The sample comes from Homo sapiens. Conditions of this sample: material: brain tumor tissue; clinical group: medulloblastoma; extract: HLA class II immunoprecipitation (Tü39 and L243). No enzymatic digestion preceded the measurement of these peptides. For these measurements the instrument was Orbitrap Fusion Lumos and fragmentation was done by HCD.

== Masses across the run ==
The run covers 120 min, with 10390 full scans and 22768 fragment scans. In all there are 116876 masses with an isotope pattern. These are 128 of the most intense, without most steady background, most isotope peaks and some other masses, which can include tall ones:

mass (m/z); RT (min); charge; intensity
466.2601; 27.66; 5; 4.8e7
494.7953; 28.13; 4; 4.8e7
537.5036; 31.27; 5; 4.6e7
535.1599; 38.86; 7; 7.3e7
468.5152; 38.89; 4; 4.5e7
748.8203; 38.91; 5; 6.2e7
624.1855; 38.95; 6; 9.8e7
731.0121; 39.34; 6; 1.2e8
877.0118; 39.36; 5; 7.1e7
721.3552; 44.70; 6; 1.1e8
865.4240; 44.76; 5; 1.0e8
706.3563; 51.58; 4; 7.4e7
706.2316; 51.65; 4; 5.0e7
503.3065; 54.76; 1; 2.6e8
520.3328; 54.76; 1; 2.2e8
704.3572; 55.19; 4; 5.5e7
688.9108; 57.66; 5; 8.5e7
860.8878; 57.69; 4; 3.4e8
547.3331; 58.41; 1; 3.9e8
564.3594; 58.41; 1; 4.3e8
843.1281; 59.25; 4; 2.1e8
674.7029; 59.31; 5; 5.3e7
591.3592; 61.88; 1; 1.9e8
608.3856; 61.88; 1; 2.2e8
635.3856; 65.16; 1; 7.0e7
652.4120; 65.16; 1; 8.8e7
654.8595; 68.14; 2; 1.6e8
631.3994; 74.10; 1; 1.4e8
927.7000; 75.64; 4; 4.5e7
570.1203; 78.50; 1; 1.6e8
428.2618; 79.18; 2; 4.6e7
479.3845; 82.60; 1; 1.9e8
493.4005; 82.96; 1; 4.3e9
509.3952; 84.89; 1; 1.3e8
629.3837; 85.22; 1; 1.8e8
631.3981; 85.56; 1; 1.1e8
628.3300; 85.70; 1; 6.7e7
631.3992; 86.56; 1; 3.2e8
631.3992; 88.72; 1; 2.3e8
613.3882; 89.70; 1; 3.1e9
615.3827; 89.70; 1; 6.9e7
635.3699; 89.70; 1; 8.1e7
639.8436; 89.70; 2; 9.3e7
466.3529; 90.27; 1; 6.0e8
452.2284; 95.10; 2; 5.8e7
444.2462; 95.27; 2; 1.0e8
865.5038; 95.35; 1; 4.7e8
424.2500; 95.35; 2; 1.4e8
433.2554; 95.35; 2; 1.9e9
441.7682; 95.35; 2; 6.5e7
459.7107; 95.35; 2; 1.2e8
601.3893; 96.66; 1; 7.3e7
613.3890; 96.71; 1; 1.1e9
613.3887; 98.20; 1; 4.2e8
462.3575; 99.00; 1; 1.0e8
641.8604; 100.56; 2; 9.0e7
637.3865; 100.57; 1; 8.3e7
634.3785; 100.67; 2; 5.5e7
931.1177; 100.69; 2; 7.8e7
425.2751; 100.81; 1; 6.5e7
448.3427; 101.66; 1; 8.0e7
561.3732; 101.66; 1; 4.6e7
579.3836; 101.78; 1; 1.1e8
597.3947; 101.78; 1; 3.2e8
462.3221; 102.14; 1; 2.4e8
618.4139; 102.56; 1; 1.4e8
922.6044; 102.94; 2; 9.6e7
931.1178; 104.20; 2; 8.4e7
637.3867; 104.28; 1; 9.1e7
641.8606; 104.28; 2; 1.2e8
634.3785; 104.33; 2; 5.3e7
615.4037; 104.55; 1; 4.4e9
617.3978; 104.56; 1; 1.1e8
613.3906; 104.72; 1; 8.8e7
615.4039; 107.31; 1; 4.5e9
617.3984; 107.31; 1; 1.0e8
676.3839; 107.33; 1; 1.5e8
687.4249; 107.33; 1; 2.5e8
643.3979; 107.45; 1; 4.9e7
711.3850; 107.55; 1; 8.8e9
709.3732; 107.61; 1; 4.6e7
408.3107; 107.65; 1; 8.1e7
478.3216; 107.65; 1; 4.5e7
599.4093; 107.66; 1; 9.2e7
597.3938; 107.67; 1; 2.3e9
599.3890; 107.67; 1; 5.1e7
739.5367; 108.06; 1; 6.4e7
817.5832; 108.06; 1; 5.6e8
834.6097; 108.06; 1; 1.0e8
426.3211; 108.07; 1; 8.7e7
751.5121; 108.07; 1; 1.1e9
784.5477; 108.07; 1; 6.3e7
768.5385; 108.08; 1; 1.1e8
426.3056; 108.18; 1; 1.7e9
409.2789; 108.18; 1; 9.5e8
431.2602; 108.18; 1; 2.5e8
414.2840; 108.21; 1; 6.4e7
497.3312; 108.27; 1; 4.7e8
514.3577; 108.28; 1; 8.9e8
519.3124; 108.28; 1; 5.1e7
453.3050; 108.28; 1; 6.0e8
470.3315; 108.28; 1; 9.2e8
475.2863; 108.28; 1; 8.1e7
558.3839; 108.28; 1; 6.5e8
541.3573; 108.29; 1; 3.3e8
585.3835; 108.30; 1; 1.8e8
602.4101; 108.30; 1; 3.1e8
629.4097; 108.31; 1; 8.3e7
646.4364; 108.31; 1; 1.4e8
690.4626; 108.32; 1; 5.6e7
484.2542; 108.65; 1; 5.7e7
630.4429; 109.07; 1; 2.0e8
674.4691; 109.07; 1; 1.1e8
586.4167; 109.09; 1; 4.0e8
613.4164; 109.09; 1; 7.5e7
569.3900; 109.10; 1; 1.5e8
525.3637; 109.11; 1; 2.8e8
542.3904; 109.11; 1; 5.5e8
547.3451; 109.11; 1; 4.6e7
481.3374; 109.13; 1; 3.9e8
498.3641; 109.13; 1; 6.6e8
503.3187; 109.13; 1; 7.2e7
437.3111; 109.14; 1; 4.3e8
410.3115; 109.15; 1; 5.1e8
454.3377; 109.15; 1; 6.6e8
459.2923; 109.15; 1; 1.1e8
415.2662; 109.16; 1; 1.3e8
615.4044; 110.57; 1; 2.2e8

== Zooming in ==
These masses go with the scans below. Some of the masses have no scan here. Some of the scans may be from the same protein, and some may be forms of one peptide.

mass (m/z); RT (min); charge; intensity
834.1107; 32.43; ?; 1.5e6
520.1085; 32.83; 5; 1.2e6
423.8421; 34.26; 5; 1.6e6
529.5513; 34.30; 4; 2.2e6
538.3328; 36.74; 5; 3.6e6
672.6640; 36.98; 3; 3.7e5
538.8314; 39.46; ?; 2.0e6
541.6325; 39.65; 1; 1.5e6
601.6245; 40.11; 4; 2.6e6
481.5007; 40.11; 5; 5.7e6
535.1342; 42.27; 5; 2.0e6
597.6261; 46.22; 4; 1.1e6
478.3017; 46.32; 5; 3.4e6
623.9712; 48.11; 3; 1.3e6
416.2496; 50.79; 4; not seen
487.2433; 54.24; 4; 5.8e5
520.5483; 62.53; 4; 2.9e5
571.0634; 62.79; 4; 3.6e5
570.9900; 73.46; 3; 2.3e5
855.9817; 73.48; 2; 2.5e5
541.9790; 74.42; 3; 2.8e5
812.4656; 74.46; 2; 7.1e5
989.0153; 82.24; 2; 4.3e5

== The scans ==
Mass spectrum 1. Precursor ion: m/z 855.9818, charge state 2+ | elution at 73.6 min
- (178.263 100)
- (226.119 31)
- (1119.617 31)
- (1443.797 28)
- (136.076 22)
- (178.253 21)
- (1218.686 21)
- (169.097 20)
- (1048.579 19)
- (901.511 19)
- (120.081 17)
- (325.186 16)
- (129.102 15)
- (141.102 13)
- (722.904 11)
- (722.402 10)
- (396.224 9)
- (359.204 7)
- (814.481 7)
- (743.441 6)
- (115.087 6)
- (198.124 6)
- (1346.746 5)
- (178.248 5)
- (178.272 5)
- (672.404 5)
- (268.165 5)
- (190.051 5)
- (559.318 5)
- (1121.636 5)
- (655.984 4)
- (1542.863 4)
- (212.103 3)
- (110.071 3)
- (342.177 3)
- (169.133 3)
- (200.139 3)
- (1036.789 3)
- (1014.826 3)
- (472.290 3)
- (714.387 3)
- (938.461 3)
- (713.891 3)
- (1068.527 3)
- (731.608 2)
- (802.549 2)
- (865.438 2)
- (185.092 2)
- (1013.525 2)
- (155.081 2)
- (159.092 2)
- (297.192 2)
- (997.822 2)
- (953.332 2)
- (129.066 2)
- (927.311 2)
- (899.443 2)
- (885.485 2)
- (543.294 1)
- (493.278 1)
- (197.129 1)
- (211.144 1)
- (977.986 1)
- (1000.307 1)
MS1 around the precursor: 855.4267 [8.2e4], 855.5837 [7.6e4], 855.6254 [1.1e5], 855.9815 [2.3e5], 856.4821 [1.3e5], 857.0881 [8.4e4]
Annotated peaks: [(359.204, "y3 +PRS"), (472.290, "y4 +L"), (559.318, "y5 +S"), (672.404, "y6 +L"), (743.441, "y7 +A"), (814.481, "y8 +A"), (901.511, "y9 +S"), (1048.579, "y10 +F"), (1119.617, "y11 +A"), (1218.686, "y12 +V"), (1346.746, "y13 +Q"), (1443.797, "y14 +P"), (722.402, "y14^2"), (1542.863, "y15 +V"), (169.097, "b2 +AP"), (268.165, "b3 +V"), (493.278, "b5 +PQ"), (342.177, "y3-17"), (713.891, "y14-17^2"), (141.102, "a2"), (169.133, "internal PV-28"), (197.129, "internal PV"), (198.124, "internal PQ-28"), (211.144, "internal LP"), (226.119, "internal PQ"), (325.186, "internal VPQ"), (396.224, "internal PQVA"), (543.294, "internal PQVAF"), (120.081, "Imm-F"), (714.387, "y14-17^2 13C"), (722.904, "y14^2 13C")]
Possible identities:
1. APVPQVAFSAALSLPRS (prob. 99%)
Source protein: EMILIN-1 (EMILIN1, Q9Y6C2)

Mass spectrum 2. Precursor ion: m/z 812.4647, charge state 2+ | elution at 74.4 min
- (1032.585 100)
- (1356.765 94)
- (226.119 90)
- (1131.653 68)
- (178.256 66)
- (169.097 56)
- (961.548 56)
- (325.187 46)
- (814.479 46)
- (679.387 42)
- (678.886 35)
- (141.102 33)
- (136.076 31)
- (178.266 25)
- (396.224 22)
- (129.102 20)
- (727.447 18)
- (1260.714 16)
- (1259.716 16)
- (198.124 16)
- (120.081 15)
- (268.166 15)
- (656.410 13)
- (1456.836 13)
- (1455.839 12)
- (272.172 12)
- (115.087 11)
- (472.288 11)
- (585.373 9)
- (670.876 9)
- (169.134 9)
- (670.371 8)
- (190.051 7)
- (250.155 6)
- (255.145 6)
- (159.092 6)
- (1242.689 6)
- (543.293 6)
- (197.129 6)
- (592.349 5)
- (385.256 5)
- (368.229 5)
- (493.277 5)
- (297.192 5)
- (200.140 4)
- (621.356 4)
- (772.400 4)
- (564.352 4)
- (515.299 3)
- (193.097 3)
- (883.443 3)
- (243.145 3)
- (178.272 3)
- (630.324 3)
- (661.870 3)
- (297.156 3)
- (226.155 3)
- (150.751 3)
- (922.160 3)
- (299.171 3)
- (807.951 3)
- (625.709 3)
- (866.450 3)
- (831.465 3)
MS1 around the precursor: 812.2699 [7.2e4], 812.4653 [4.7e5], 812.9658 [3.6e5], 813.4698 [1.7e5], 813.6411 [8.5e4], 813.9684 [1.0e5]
Against scan 1, this peptide measures about 87.03 Da lighter. The peaks in common include scan 1's b2, b3 and b5. Moved by the same mass: that scan's y3 to 272.172 (y2 here), y4 to 385.256 (y3 here), y5 to 472.288 (y4 here), y6 to 585.373 (y5 here), y7 to 656.410 (y6 here).
Annotated peaks: [(272.172, "y2 +PR"), (385.256, "y3 +L"), (472.288, "y4 +S"), (585.373, "y5 +L"), (656.410, "y6 +A"), (727.447, "y7 +A"), (814.479, "y8 +S"), (961.548, "y9 +F"), (1032.585, "y10 +A"), (1131.653, "y11 +V"), (1259.716, "y12 +Q"), (1356.765, "y13 +P"), (678.886, "y13^2"), (1455.839, "y14 +V"), (169.097, "b2 +AP"), (268.166, "b3 +V"), (493.277, "b5 +PQ"), (592.349, "b6 +V"), (255.145, "y2-17"), (368.229, "y3-17"), (1242.689, "y12-17"), (621.356, "y12-18^2"), (670.371, "y13-17^2"), (250.155, "b3-18"), (141.102, "a2"), (564.352, "a6"), (169.134, "internal PV-28"), (197.129, "internal PV"), (198.124, "internal PQ-28"), (226.119, "internal PQ"), (299.171, "internal QVA"), (325.187, "internal VPQ"), (396.224, "internal PQVA"), (543.293, "internal PQVAF"), (630.324, "internal PQVAFS"), (120.081, "Imm-F"), (670.876, "y13-17^2 13C"), (679.387, "y13^2 13C"), (1260.714, "y12 13C"), (1456.836, "y14 13C")]
Possible identities:
1. APVPQVAFSAALSLPR (prob. 99%)
Source protein: EMILIN-1 (EMILIN1, Q9Y6C2)

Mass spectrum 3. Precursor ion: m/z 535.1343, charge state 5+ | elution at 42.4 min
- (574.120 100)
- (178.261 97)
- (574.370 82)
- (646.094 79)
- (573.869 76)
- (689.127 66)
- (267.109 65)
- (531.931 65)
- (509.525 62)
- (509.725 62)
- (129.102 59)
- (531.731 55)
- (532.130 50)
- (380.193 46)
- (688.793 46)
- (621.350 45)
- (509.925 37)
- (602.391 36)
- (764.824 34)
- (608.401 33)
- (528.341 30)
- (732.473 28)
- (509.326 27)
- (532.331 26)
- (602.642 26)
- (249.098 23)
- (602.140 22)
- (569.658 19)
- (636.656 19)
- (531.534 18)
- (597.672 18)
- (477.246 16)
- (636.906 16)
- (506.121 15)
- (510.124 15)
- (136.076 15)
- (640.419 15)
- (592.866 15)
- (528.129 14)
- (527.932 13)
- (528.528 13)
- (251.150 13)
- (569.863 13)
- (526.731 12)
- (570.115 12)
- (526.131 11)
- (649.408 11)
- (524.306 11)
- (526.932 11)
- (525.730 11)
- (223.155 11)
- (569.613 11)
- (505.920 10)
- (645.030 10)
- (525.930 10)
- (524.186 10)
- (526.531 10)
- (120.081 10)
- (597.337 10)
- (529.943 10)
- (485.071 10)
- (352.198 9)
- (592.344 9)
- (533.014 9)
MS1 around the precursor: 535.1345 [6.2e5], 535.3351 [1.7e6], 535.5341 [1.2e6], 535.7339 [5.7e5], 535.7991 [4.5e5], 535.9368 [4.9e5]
Annotated peaks: [(528.341, "y8^2"), (592.866, "y9^2 +E"), (649.408, "y10^2 +I"), (608.401, "y14^3"), (646.094, "y15^3 +L"), (688.793, "y16^3 +K"), (732.473, "y17^3 +M"), (764.824, "y18^3 +P"), (509.326, "y20^5 +HL"), (267.109, "b2 +(+42.01)-SH"), (380.193, "b3 +L"), (477.246, "b4 +P"), (640.419, "y5-17"), (249.098, "b2-18"), (352.198, "a3"), (531.534, "p-18^5"), (531.731, "p-17^5"), (509.525, "y20^5 13C"), (509.725, "y20^5 13C2"), (509.925, "y20^5 13C3"), (531.931, "p-17^5 13C"), (532.130, "p-17^5 13C2"), (532.331, "p-17^5 13C3"), (689.127, "y16^3 13C")]
Possible identities:
1. (+42.01)-SHLPMKLLRKKIEKRNLKLRQ (prob. 90%)
Source protein: ATP-dependent RNA helicase DDX18 (DDX18, Q9NVP1)

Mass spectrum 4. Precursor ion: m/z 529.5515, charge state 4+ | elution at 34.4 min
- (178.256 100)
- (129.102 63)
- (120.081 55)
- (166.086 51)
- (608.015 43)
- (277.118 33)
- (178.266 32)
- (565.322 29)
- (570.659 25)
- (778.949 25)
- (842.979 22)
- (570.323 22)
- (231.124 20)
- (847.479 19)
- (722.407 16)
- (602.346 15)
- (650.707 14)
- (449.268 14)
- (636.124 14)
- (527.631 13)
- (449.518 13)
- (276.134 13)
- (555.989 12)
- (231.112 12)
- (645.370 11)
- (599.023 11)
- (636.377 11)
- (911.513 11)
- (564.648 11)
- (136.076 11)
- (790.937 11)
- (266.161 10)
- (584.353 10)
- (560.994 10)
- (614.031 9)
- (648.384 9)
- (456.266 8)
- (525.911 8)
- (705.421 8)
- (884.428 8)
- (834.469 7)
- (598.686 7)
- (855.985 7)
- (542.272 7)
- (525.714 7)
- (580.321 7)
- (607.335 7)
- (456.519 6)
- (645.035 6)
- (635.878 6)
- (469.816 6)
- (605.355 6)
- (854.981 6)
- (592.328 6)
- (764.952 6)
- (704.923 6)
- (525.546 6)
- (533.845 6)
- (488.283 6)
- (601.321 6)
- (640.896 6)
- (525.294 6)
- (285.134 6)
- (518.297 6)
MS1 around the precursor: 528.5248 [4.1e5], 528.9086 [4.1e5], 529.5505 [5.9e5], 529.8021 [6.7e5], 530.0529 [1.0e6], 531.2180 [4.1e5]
Annotated peaks: [(166.086, "y1 +F"), (488.283, "y8^2"), (266.161, "b2 +KH"), (542.272, "b4 +FE"), (884.428, "b8"), (854.981, "b15^2"), (570.323, "b15^3"), (911.513, "b16^2 +I"), (608.015, "b16^3"), (650.707, "b17^3 +Q"), (276.134, "y2-18"), (277.118, "y2-17"), (722.407, "y13-17^2"), (778.949, "y14-17^2"), (842.979, "y15-18^2"), (525.294, "p-17^4"), (120.081, "Imm-F"), (525.546, "p-17^4 13C"), (570.659, "b15^3 13C")]
Possible identities:
1. KHFELGGDKKRKGQVIQF (prob. 90%)
Source protein: Large ribosomal subunit protein eL42 (RPL36A, P83881) (or a close relative)

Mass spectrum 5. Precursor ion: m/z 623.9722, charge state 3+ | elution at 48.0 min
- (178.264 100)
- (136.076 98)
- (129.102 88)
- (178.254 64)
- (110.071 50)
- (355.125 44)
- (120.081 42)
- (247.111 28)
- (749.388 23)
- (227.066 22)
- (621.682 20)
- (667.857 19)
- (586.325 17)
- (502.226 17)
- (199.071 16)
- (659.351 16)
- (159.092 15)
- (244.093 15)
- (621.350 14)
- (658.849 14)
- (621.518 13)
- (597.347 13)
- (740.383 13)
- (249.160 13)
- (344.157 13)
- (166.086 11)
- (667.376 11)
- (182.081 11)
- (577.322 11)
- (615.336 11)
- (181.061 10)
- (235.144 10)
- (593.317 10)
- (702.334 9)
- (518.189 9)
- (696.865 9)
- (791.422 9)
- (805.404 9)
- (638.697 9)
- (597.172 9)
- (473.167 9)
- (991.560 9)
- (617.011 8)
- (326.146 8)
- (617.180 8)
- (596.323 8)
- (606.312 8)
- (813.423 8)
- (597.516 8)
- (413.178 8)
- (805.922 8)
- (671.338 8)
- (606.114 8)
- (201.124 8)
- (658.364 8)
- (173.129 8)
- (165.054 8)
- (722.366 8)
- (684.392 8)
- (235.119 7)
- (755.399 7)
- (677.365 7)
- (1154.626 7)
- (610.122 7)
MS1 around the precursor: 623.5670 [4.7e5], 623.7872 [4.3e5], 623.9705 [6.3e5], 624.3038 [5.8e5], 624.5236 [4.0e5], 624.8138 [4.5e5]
Annotated peaks: [(344.157, "y3 +HTS"), (502.226, "y5 +AS"), (586.325, "y11^2"), (667.857, "y12^2 +Y"), (749.388, "y13^2 +Y"), (813.423, "y14^2 +Q"), (326.146, "y3-18"), (413.178, "y4-18"), (1154.626, "y11-17"), (577.322, "y11-18^2"), (658.849, "y12-18^2"), (740.383, "y13-18^2"), (227.066, "b2-18"), (355.125, "b3-18"), (518.189, "b4-18"), (596.323, "internal YYLR"), (110.071, "Imm-H"), (136.076, "Imm-Y"), (659.351, "y12-18^2 13C")]
Possible identities:
1. EDQYYLRVTTVASHTS (prob. 90%)
Source protein: Clusterin (CLU, P10909)

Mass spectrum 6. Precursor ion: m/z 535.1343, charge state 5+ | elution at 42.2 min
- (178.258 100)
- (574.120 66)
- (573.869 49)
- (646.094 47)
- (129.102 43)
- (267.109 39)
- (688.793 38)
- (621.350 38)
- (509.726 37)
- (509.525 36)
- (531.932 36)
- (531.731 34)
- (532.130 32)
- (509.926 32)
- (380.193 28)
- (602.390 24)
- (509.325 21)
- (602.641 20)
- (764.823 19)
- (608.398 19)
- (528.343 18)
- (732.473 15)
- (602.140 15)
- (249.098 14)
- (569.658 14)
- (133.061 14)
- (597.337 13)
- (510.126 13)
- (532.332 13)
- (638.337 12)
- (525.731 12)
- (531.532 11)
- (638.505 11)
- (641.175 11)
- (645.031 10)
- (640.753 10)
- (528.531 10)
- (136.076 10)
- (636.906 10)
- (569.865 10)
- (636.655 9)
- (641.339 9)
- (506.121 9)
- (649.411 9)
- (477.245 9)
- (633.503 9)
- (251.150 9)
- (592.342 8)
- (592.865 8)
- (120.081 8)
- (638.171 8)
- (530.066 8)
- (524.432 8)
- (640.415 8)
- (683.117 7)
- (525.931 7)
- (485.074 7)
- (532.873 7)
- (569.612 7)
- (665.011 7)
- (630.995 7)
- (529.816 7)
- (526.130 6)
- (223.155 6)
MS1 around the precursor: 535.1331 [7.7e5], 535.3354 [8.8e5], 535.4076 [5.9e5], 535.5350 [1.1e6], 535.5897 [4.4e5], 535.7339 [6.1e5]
The same precursor as scan 3 and at about the same time. Shared peaks include scan 3's y9^2, y10^2, y14^3, y15^3, y16^3, y17^3, y18^3 and y20^5.
Annotated peaks: [(528.343, "y8^2"), (592.865, "y9^2 +E"), (649.411, "y10^2 +I"), (608.398, "y14^3"), (646.094, "y15^3 +L"), (688.793, "y16^3 +K"), (732.473, "y17^3 +M"), (764.823, "y18^3 +P"), (509.325, "y20^5 +HL"), (267.109, "b2 +(+42.01)-SH"), (380.193, "b3 +L"), (477.245, "b4 +P"), (640.415, "y5-17"), (249.098, "b2-18"), (531.532, "p-18^5"), (531.731, "p-17^5"), (509.525, "y20^5 13C"), (509.726, "y20^5 13C2"), (509.926, "y20^5 13C3"), (531.932, "p-17^5 13C"), (532.130, "p-17^5 13C2"), (532.332, "p-17^5 13C3")]
Possible identities:
1. (+42.01)-SHLPMKLLRKKIEKRNLKLRQ (prob. 90%)
Source protein: ATP-dependent RNA helicase DDX18 (DDX18, Q9NVP1)

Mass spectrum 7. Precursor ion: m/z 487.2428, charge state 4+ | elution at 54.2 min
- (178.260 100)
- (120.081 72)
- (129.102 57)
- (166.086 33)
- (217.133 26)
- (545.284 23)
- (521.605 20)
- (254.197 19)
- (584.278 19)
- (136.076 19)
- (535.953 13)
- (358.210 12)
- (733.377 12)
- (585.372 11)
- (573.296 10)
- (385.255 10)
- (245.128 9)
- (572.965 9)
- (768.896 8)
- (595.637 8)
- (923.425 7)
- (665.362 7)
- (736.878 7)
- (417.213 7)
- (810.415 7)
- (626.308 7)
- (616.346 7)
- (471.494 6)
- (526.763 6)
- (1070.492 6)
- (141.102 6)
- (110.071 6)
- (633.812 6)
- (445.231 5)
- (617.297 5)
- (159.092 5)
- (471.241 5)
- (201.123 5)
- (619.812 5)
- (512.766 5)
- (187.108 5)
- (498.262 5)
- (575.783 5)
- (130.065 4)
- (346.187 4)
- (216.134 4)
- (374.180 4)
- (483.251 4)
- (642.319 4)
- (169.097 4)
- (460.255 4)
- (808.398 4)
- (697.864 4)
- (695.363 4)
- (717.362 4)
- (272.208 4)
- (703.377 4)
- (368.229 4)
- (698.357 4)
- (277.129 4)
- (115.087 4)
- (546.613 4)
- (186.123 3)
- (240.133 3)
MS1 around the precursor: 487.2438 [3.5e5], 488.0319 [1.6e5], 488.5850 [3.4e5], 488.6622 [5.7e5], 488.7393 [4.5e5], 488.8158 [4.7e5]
Annotated peaks: [(166.086, "y1 +F"), (245.128, "b2 +PF"), (460.255, "b4 +SK"), (703.377, "b6 +KD"), (445.231, "b7^2 +W"), (526.763, "b8^2 +Y"), (584.278, "b9^2 +D"), (633.812, "b10^2 +V"), (697.864, "b11^2 +K"), (733.377, "b12^2 +A"), (521.605, "b13^3 +P"), (545.284, "b14^3 +A"), (417.213, "y4-64"), (616.346, "y6-64"), (217.133, "a2"), (471.241, "p-64^4"), (240.133, "internal APA"), (368.229, "internal KAPA"), (120.081, "Imm-F"), (136.076, "Imm-Y"), (159.092, "Imm-W"), (471.494, "p-64^4 13C")]
Possible identities:
1. PFSKKDWYDVKAPAM(+15.99)F (prob. 98%)
Source protein: Small ribosomal subunit protein eS1 (RPS3A, P61247)

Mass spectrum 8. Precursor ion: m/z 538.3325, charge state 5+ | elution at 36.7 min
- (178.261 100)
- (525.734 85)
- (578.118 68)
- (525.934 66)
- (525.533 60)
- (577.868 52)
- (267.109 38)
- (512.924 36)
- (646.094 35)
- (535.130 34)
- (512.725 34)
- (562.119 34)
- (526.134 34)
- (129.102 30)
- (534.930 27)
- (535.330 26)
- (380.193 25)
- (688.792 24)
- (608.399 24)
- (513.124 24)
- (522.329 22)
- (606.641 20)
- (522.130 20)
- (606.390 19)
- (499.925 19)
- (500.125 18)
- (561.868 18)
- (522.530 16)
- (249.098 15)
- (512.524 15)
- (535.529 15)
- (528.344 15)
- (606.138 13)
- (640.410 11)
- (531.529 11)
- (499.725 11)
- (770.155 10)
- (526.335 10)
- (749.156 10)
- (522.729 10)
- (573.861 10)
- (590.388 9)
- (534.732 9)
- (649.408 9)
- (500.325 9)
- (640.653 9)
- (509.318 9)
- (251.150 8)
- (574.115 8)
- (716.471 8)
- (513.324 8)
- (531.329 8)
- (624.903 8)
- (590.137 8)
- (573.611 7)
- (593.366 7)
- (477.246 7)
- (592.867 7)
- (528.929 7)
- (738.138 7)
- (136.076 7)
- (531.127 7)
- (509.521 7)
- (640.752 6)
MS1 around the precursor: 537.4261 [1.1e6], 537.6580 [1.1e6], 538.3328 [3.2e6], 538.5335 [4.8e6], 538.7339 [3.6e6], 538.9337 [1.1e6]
Against scan 3, this peptide measures about 15.99 Da heavier. Shared peaks include scan 3's b3, b4, y8^2, y9^2, y10^2, y14^3, y15^3 and y16^3. Shifted by that mass, divided by the ion's charge: that scan's y18^3 to 770.155, y20^5 to 512.524.
Annotated peaks: [(528.344, "y8^2"), (592.867, "y9^2 +E"), (649.408, "y10^2 +I"), (608.399, "y14^3"), (646.094, "y15^3 +L"), (688.792, "y16^3 +K"), (770.155, "y18^3 +PM(+15.99)"), (512.524, "y20^5 +HL"), (267.109, "b2 +(+42.01)-SH"), (380.193, "b3 +L"), (477.246, "b4 +P"), (640.410, "y5-17"), (249.098, "b2-18"), (525.533, "p-64^5"), (534.732, "p-18^5"), (534.930, "p-17^5"), (512.725, "y20^5 13C"), (512.924, "y20^5 13C2"), (513.124, "y20^5 13C3"), (525.734, "p-64^5 13C"), (525.934, "p-64^5 13C2"), (526.134, "p-64^5 13C3"), (535.130, "p-17^5 13C"), (535.330, "p-17^5 13C2"), (535.529, "p-17^5 13C3"), (593.366, "y9^2 13C")]
Possible identities:
1. (+42.01)-SHLPM(+15.99)KLLRKKIEKRNLKLRQ (prob. 90%)
Source protein: ATP-dependent RNA helicase DDX18 (DDX18, Q9NVP1)

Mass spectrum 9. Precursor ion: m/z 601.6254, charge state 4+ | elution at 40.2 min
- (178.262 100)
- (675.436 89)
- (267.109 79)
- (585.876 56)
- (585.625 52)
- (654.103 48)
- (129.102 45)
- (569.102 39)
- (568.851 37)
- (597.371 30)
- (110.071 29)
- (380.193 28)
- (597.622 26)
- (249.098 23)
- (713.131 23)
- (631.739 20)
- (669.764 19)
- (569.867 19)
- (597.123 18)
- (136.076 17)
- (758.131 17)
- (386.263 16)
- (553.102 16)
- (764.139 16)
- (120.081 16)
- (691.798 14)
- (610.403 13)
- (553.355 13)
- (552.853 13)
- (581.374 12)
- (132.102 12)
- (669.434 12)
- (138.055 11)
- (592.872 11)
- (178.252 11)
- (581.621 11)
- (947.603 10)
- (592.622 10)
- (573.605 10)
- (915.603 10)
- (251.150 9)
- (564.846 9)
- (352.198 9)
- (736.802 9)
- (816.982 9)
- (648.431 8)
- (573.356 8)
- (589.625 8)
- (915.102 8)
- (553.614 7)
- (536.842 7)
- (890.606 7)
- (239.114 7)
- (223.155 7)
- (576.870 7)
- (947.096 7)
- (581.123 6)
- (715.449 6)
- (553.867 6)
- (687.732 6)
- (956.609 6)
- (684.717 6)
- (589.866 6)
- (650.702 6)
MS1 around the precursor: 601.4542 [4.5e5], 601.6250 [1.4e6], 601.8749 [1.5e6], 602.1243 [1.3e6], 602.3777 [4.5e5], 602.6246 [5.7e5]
Against scan 8, this peptide measures about 284.15 Da lighter. Recurring here: scan 8's b2 and b3. Moved by the same mass, divided by the ion's charge: scan 8's y8^2 to 386.263 (y6^2 here), y18^3 to 675.436 (y16^3 here).
Annotated peaks: [(132.102, "y1 +L"), (386.263, "y6^2"), (890.606, "y14^2"), (675.436, "y16^3 +PM(+15.99)"), (713.131, "y17^3 +L"), (267.109, "b2 +(+42.01)-SH"), (380.193, "b3 +L"), (816.982, "b13^2"), (758.131, "b18^3"), (249.098, "b2-18"), (239.114, "a2"), (352.198, "a3"), (585.625, "p-64^4"), (597.123, "p-18^4"), (597.371, "p-17^4"), (110.071, "Imm-H"), (585.876, "p-64^4 13C"), (597.622, "p-17^4 13C")]
Possible identities:
1. (+42.01)-SHLPM(+15.99)KLLRKKIEKRNLKL (prob. 90%)
Source protein: ATP-dependent RNA helicase DDX18 (DDX18, Q9NVP1)

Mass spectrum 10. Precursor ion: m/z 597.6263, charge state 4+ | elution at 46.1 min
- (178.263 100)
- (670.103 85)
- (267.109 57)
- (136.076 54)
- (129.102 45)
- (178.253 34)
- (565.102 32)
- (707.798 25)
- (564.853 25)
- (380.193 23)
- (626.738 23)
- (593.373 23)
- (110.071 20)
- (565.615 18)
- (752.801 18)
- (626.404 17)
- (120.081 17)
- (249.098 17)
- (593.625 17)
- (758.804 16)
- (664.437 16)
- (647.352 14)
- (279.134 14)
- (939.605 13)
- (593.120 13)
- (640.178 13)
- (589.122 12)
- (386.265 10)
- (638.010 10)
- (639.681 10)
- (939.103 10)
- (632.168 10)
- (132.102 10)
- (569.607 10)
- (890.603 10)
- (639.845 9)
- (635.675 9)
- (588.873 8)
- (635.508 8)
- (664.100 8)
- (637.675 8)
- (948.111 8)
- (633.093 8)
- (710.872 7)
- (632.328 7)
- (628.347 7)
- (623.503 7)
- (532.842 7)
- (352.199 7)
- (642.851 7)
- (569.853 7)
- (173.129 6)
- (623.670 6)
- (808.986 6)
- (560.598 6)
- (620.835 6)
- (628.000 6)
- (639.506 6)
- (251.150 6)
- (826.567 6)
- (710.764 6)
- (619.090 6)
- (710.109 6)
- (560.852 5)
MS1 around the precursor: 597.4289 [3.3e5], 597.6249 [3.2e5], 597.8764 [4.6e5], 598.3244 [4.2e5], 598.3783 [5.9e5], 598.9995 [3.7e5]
Against scan 9, the neutral mass is about 16.00 Da lighter. Shared peaks include that scan's b2, b3, y1, y6^2 and y14^2. Shifted by that mass, divided by the ion's charge: scan 9's b13^2 to 808.986, b18^3 to 752.801, y16^3 to 670.103, y17^3 to 707.798.
Annotated peaks: [(132.102, "y1 +L"), (386.265, "y6^2"), (890.603, "y14^2"), (670.103, "y16^3 +PM"), (707.798, "y17^3 +L"), (267.109, "b2 +(+42.01)-SH"), (380.193, "b3 +L"), (808.986, "b13^2"), (710.109, "b17^3"), (752.801, "b18^3 +K"), (626.404, "y5-17"), (249.098, "b2-18"), (352.199, "a3"), (593.120, "p-18^4"), (593.373, "p-17^4"), (110.071, "Imm-H"), (593.625, "p-17^4 13C")]
Possible identities:
1. (+42.01)-SHLPMKLLRKKIEKRNLKL (prob. 90%)
Source protein: ATP-dependent RNA helicase DDX18 (DDX18, Q9NVP1)

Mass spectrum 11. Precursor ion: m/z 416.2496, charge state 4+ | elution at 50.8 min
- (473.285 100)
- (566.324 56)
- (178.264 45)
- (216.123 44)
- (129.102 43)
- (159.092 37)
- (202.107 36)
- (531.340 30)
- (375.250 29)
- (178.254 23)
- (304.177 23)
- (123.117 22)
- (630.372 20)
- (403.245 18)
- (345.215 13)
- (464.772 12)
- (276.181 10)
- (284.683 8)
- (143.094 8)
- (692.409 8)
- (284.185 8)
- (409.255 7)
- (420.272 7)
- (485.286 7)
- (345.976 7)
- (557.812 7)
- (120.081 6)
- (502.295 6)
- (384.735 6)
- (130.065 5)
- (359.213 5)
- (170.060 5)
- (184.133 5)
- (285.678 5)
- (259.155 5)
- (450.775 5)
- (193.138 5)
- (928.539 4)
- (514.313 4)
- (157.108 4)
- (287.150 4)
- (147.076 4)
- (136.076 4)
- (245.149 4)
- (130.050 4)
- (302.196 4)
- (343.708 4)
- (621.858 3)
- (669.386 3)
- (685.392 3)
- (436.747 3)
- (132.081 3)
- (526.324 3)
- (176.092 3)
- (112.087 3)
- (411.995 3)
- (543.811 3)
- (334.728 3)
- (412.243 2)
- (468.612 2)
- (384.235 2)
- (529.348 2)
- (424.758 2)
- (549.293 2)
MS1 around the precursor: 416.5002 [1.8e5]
Annotated peaks: [(147.076, "y1 +Q"), (529.348, "y4 +IRL"), (692.409, "y5 +Y"), (424.758, "y6^2 +R"), (473.285, "y7^2 +P"), (566.324, "y8^2 +W"), (630.372, "y9^2 +K"), (304.177, "b2 +RF"), (403.245, "b3 +V"), (531.340, "b4 +K"), (359.213, "b5^2 +W"), (130.050, "y1-17"), (928.539, "y7-17"), (464.772, "y7-17^2"), (557.812, "y8-17^2"), (621.858, "y9-17^2"), (287.150, "b2-17"), (514.313, "b4-17"), (276.181, "a2"), (375.250, "a3"), (411.995, "p-17^4"), (112.087, "Imm-R-17"), (120.081, "Imm-F"), (136.076, "Imm-Y"), (159.092, "Imm-W"), (412.243, "p-17^4 13C")]
Possible identities:
1. RFVKWPRYIRLQ (prob. 99%)
Source protein: Large ribosomal subunit protein eL8 (RPL7A, P62424)

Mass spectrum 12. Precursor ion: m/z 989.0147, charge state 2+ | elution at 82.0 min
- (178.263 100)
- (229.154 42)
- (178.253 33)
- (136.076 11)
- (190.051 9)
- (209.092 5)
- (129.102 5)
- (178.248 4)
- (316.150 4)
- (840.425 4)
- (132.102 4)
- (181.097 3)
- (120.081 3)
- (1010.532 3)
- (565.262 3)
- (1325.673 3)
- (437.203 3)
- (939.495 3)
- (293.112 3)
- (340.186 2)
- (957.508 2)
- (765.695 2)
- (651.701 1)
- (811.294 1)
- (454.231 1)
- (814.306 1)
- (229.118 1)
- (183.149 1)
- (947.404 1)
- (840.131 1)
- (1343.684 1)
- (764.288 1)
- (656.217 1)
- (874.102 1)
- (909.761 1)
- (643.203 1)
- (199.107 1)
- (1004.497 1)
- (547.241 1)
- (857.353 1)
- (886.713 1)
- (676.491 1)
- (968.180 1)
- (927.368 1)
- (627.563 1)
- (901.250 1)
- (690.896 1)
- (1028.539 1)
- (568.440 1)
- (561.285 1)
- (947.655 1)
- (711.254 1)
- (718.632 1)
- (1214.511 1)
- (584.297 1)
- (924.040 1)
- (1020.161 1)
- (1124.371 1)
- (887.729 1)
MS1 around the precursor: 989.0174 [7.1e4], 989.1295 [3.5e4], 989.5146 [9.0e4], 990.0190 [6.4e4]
Annotated peaks: [(132.102, "y1 +I"), (229.154, "y2 +P"), (340.186, "b3 +EPI"), (957.508, "b8"), (1028.539, "b9 +A"), (1343.684, "b12 +ISD"), (209.092, "b2-18"), (437.203, "b4-18"), (565.262, "b5-18"), (840.425, "b7-18"), (939.495, "b8-18"), (1010.532, "b9-18"), (1325.673, "b12-18"), (199.107, "a2"), (316.150, "internal ISD"), (454.231, "internal PIDQ"), (120.081, "Imm-F"), (136.076, "Imm-Y")]
Possible identities:
1. EPIDQKFVAISDLYEPI (prob. 90%)
Source protein: Rab GDP dissociation inhibitor alpha (GDI1, P31150)

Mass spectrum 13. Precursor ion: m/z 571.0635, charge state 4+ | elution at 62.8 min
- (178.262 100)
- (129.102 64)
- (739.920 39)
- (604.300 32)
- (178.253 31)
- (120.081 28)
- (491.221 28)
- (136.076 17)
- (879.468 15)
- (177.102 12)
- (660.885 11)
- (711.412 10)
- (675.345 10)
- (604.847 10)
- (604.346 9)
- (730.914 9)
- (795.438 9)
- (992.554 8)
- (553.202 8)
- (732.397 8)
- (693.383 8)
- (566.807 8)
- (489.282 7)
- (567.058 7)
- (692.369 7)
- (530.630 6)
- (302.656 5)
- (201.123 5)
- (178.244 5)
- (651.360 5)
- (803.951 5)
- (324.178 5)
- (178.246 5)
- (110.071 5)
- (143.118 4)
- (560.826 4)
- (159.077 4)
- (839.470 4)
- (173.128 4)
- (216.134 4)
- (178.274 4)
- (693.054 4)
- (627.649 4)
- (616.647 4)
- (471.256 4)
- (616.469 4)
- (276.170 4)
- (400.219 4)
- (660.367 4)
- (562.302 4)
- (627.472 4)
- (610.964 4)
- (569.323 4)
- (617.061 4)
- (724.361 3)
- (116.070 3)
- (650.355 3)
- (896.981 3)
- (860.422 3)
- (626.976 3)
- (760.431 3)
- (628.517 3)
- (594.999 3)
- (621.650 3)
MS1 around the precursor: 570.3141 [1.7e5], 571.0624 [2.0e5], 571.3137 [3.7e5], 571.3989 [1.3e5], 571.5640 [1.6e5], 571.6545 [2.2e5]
Annotated peaks: [(491.221, "y5"), (732.397, "y7 +KL"), (879.468, "y8 +F"), (992.554, "y9 +I"), (560.826, "y10^2 +K"), (604.346, "y11^2 +S"), (660.885, "y12^2 +L"), (711.412, "y13^2 +T"), (739.920, "y14^2 +G"), (803.951, "y15^2 +Q"), (896.981, "y17^2 +DA"), (650.355, "y19^3 +GV"), (693.054, "y20^3 +K"), (489.282, "b5"), (604.300, "b6 +D"), (302.656, "b6^2"), (675.345, "b7 +A"), (860.422, "b9 +QG"), (839.470, "b16^2"), (730.914, "y14-18^2"), (795.438, "y15-17^2"), (693.383, "b14-17^2"), (177.102, "a2"), (566.807, "p-17^4"), (159.077, "internal GT"), (173.128, "internal LS-28"), (201.123, "internal LS"), (216.134, "internal SK"), (276.170, "internal FK"), (400.219, "internal KGVD"), (120.081, "Imm-F"), (567.058, "p-17^4 13C"), (604.847, "y11^2 13C")]
Possible identities:
1. GFKGVDAQGTLSKIFKLGGRDS (prob. 99%)
Source protein: Myelin basic protein (MBP, P02686)

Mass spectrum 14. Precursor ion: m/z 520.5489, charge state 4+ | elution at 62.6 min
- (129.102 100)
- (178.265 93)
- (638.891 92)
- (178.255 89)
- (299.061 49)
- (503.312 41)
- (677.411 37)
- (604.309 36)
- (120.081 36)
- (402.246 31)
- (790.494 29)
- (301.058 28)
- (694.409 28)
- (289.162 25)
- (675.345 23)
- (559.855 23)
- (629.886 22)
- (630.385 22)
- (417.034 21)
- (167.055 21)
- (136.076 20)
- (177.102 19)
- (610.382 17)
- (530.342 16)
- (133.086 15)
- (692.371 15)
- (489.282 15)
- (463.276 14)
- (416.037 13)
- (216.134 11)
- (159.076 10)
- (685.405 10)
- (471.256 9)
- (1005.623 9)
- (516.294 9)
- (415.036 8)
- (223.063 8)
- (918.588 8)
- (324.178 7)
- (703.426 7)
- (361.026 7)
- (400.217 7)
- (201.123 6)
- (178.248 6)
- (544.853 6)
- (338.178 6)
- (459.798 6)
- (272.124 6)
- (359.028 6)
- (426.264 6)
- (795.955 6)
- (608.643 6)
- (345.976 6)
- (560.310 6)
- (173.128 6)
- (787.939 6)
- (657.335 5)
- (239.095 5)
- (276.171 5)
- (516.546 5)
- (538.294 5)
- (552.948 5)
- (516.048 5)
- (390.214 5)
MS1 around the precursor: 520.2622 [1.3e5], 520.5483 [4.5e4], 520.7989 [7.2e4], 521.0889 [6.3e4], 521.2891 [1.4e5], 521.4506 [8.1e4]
Against scan 13, the neutral mass is about 202.06 Da lighter. The peaks in common include that scan's b5, b6 and b7. Shifted by that mass, divided by the ion's charge: that scan's y5 to 289.162 (y3 here), y7 to 530.342 (y5 here), y8 to 677.411 (y6 here), y9 to 790.494 (y7 here), y10^2 to 459.798 (y8^2 here).
Annotated peaks: [(289.162, "y3 +GGR"), (402.246, "y4 +L"), (530.342, "y5 +K"), (677.411, "y6 +F"), (790.494, "y7 +I"), (918.588, "y8 +K"), (459.798, "y8^2"), (1005.623, "y9 +S"), (503.312, "y9^2"), (559.855, "y10^2 +L"), (610.382, "y11^2 +T"), (638.891, "y12^2 +G"), (426.264, "y12^3"), (795.955, "y15^2 +DAQ"), (390.214, "b4"), (489.282, "b5 +V"), (604.309, "b6 +D"), (675.345, "b7 +A"), (338.178, "b7^2"), (629.886, "y12-18^2"), (694.409, "y13-17^2"), (657.335, "b7-18"), (177.102, "a2"), (516.048, "p-18^4"), (516.294, "p-17^4"), (159.076, "internal GT"), (173.128, "internal LS-28"), (201.123, "internal LS"), (216.134, "internal SK"), (272.124, "internal GVD"), (276.171, "internal FK"), (400.217, "internal KGVD"), (120.081, "Imm-F"), (516.546, "p-17^4 13C"), (630.385, "y12-18^2 13C")]
Possible identities:
1. GFKGVDAQGTLSKIFKLGGR (prob. 99%)
Source protein: Myelin basic protein (MBP, P02686)

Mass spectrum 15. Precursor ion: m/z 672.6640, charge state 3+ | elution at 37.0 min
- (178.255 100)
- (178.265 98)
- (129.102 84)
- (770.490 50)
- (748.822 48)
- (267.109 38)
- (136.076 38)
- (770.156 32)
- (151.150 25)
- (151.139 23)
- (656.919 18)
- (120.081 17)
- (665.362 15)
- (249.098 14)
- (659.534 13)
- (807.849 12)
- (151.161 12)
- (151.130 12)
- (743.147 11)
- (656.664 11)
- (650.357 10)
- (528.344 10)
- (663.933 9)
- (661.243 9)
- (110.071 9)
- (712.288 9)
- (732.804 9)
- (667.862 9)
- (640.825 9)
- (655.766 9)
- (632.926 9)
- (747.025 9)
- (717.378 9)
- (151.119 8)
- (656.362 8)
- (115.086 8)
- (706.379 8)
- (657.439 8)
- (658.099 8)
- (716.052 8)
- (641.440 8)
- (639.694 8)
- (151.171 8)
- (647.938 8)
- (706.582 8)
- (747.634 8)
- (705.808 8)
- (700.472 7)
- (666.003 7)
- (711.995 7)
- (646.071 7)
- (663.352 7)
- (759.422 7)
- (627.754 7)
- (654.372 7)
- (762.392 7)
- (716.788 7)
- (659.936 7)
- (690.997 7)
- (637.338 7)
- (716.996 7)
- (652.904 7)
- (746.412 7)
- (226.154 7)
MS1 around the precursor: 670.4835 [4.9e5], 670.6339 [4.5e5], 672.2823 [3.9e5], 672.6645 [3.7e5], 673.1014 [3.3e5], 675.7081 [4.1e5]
Annotated peaks: no ion series assigned
Possible identities: not identified

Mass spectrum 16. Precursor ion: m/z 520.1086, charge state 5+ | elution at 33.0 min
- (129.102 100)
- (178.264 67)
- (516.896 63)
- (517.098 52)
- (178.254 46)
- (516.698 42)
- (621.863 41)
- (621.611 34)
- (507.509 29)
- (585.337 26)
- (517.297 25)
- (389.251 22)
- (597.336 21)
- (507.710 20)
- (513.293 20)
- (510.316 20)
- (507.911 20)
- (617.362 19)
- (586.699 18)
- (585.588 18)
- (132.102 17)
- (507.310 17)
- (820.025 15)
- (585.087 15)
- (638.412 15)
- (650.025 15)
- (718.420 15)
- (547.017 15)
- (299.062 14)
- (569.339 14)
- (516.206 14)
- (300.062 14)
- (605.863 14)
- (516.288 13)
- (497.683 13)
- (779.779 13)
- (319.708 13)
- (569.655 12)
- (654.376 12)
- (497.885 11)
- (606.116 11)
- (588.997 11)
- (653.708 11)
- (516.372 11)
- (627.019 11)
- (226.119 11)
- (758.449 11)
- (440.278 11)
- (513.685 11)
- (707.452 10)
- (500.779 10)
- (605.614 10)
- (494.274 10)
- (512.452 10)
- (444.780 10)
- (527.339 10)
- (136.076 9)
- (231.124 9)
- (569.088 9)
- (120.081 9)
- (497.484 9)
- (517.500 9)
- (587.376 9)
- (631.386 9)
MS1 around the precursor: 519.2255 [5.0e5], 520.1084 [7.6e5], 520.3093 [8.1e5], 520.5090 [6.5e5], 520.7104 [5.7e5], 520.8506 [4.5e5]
Annotated peaks: [(132.102, "y1 +L"), (653.708, "y16^3"), (510.316, "b5"), (638.412, "b6 +K"), (319.708, "b6^2"), (444.780, "b8^2 +HL"), (707.452, "b13^2"), (820.025, "b15^2 +PK"), (547.017, "b15^3"), (779.779, "b20^3"), (758.449, "b7-17"), (507.310, "p-64^5"), (516.698, "p-17^5"), (507.509, "p-64^5 13C"), (507.710, "p-64^5 13C2"), (507.911, "p-64^5 13C3"), (516.896, "p-17^5 13C"), (517.098, "p-17^5 13C2"), (517.297, "p-17^5 13C3")]
Possible identities:
1. ARGPKKHLKRVAAPKHWM(+15.99)LDKL (prob. 85%)
Source protein: Small ribosomal subunit protein eS4, X isoform (RPS4X, P62701) (or a close relative)

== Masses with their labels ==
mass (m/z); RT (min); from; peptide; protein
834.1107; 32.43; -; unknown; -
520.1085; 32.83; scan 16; ARGPKKHLKRVAAPKHWM(+15.99)LDKL; RPS4X (or a close relative)
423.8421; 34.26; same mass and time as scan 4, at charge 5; KHFELGGDKKRKGQVIQF; RPL36A (or a close relative)
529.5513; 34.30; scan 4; KHFELGGDKKRKGQVIQF; RPL36A (or a close relative)
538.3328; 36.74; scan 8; (+42.01)-SHLPM(+15.99)KLLRKKIEKRNLKLRQ; DDX18
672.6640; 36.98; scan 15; unknown; -
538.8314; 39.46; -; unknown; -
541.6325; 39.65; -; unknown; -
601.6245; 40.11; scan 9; (+42.01)-SHLPM(+15.99)KLLRKKIEKRNLKL; DDX18
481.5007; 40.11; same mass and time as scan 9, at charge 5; (+42.01)-SHLPM(+15.99)KLLRKKIEKRNLKL; DDX18
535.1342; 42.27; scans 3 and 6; (+42.01)-SHLPMKLLRKKIEKRNLKLRQ; DDX18
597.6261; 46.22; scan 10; (+42.01)-SHLPMKLLRKKIEKRNLKL; DDX18
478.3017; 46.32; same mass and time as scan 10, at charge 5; (+42.01)-SHLPMKLLRKKIEKRNLKL; DDX18
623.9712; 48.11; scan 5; EDQYYLRVTTVASHTS; CLU
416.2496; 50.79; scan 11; RFVKWPRYIRLQ; RPL7A
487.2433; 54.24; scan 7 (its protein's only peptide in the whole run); PFSKKDWYDVKAPAM(+15.99)F; RPS3A (rests on one peptide)
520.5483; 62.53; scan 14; GFKGVDAQGTLSKIFKLGGR; MBP
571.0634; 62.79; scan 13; GFKGVDAQGTLSKIFKLGGRDS; MBP
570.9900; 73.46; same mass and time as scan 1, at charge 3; APVPQVAFSAALSLPRS; EMILIN1
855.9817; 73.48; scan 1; APVPQVAFSAALSLPRS; EMILIN1
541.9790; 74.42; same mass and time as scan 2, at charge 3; APVPQVAFSAALSLPR; EMILIN1
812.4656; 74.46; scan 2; APVPQVAFSAALSLPR; EMILIN1
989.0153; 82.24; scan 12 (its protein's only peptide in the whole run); EPIDQKFVAISDLYEPI; GDI1 (rests on one peptide)

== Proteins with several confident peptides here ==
- Scans 1 and 2: 2 peptides of EMILIN-1 (EMILIN1, Q9Y6C2). These scans cover residues 866-882 of its 1016 residues.
- Scans 3, 6, 8, 9 and 10: 2 peptides of ATP-dependent RNA helicase DDX18 (DDX18, Q9NVP1). These scans cover residues 2-22 of its 670 residues.
- Scans 13 and 14: 2 peptides of Myelin basic protein (MBP, P02686). These scans cover residues 274-295 of its 304 residues.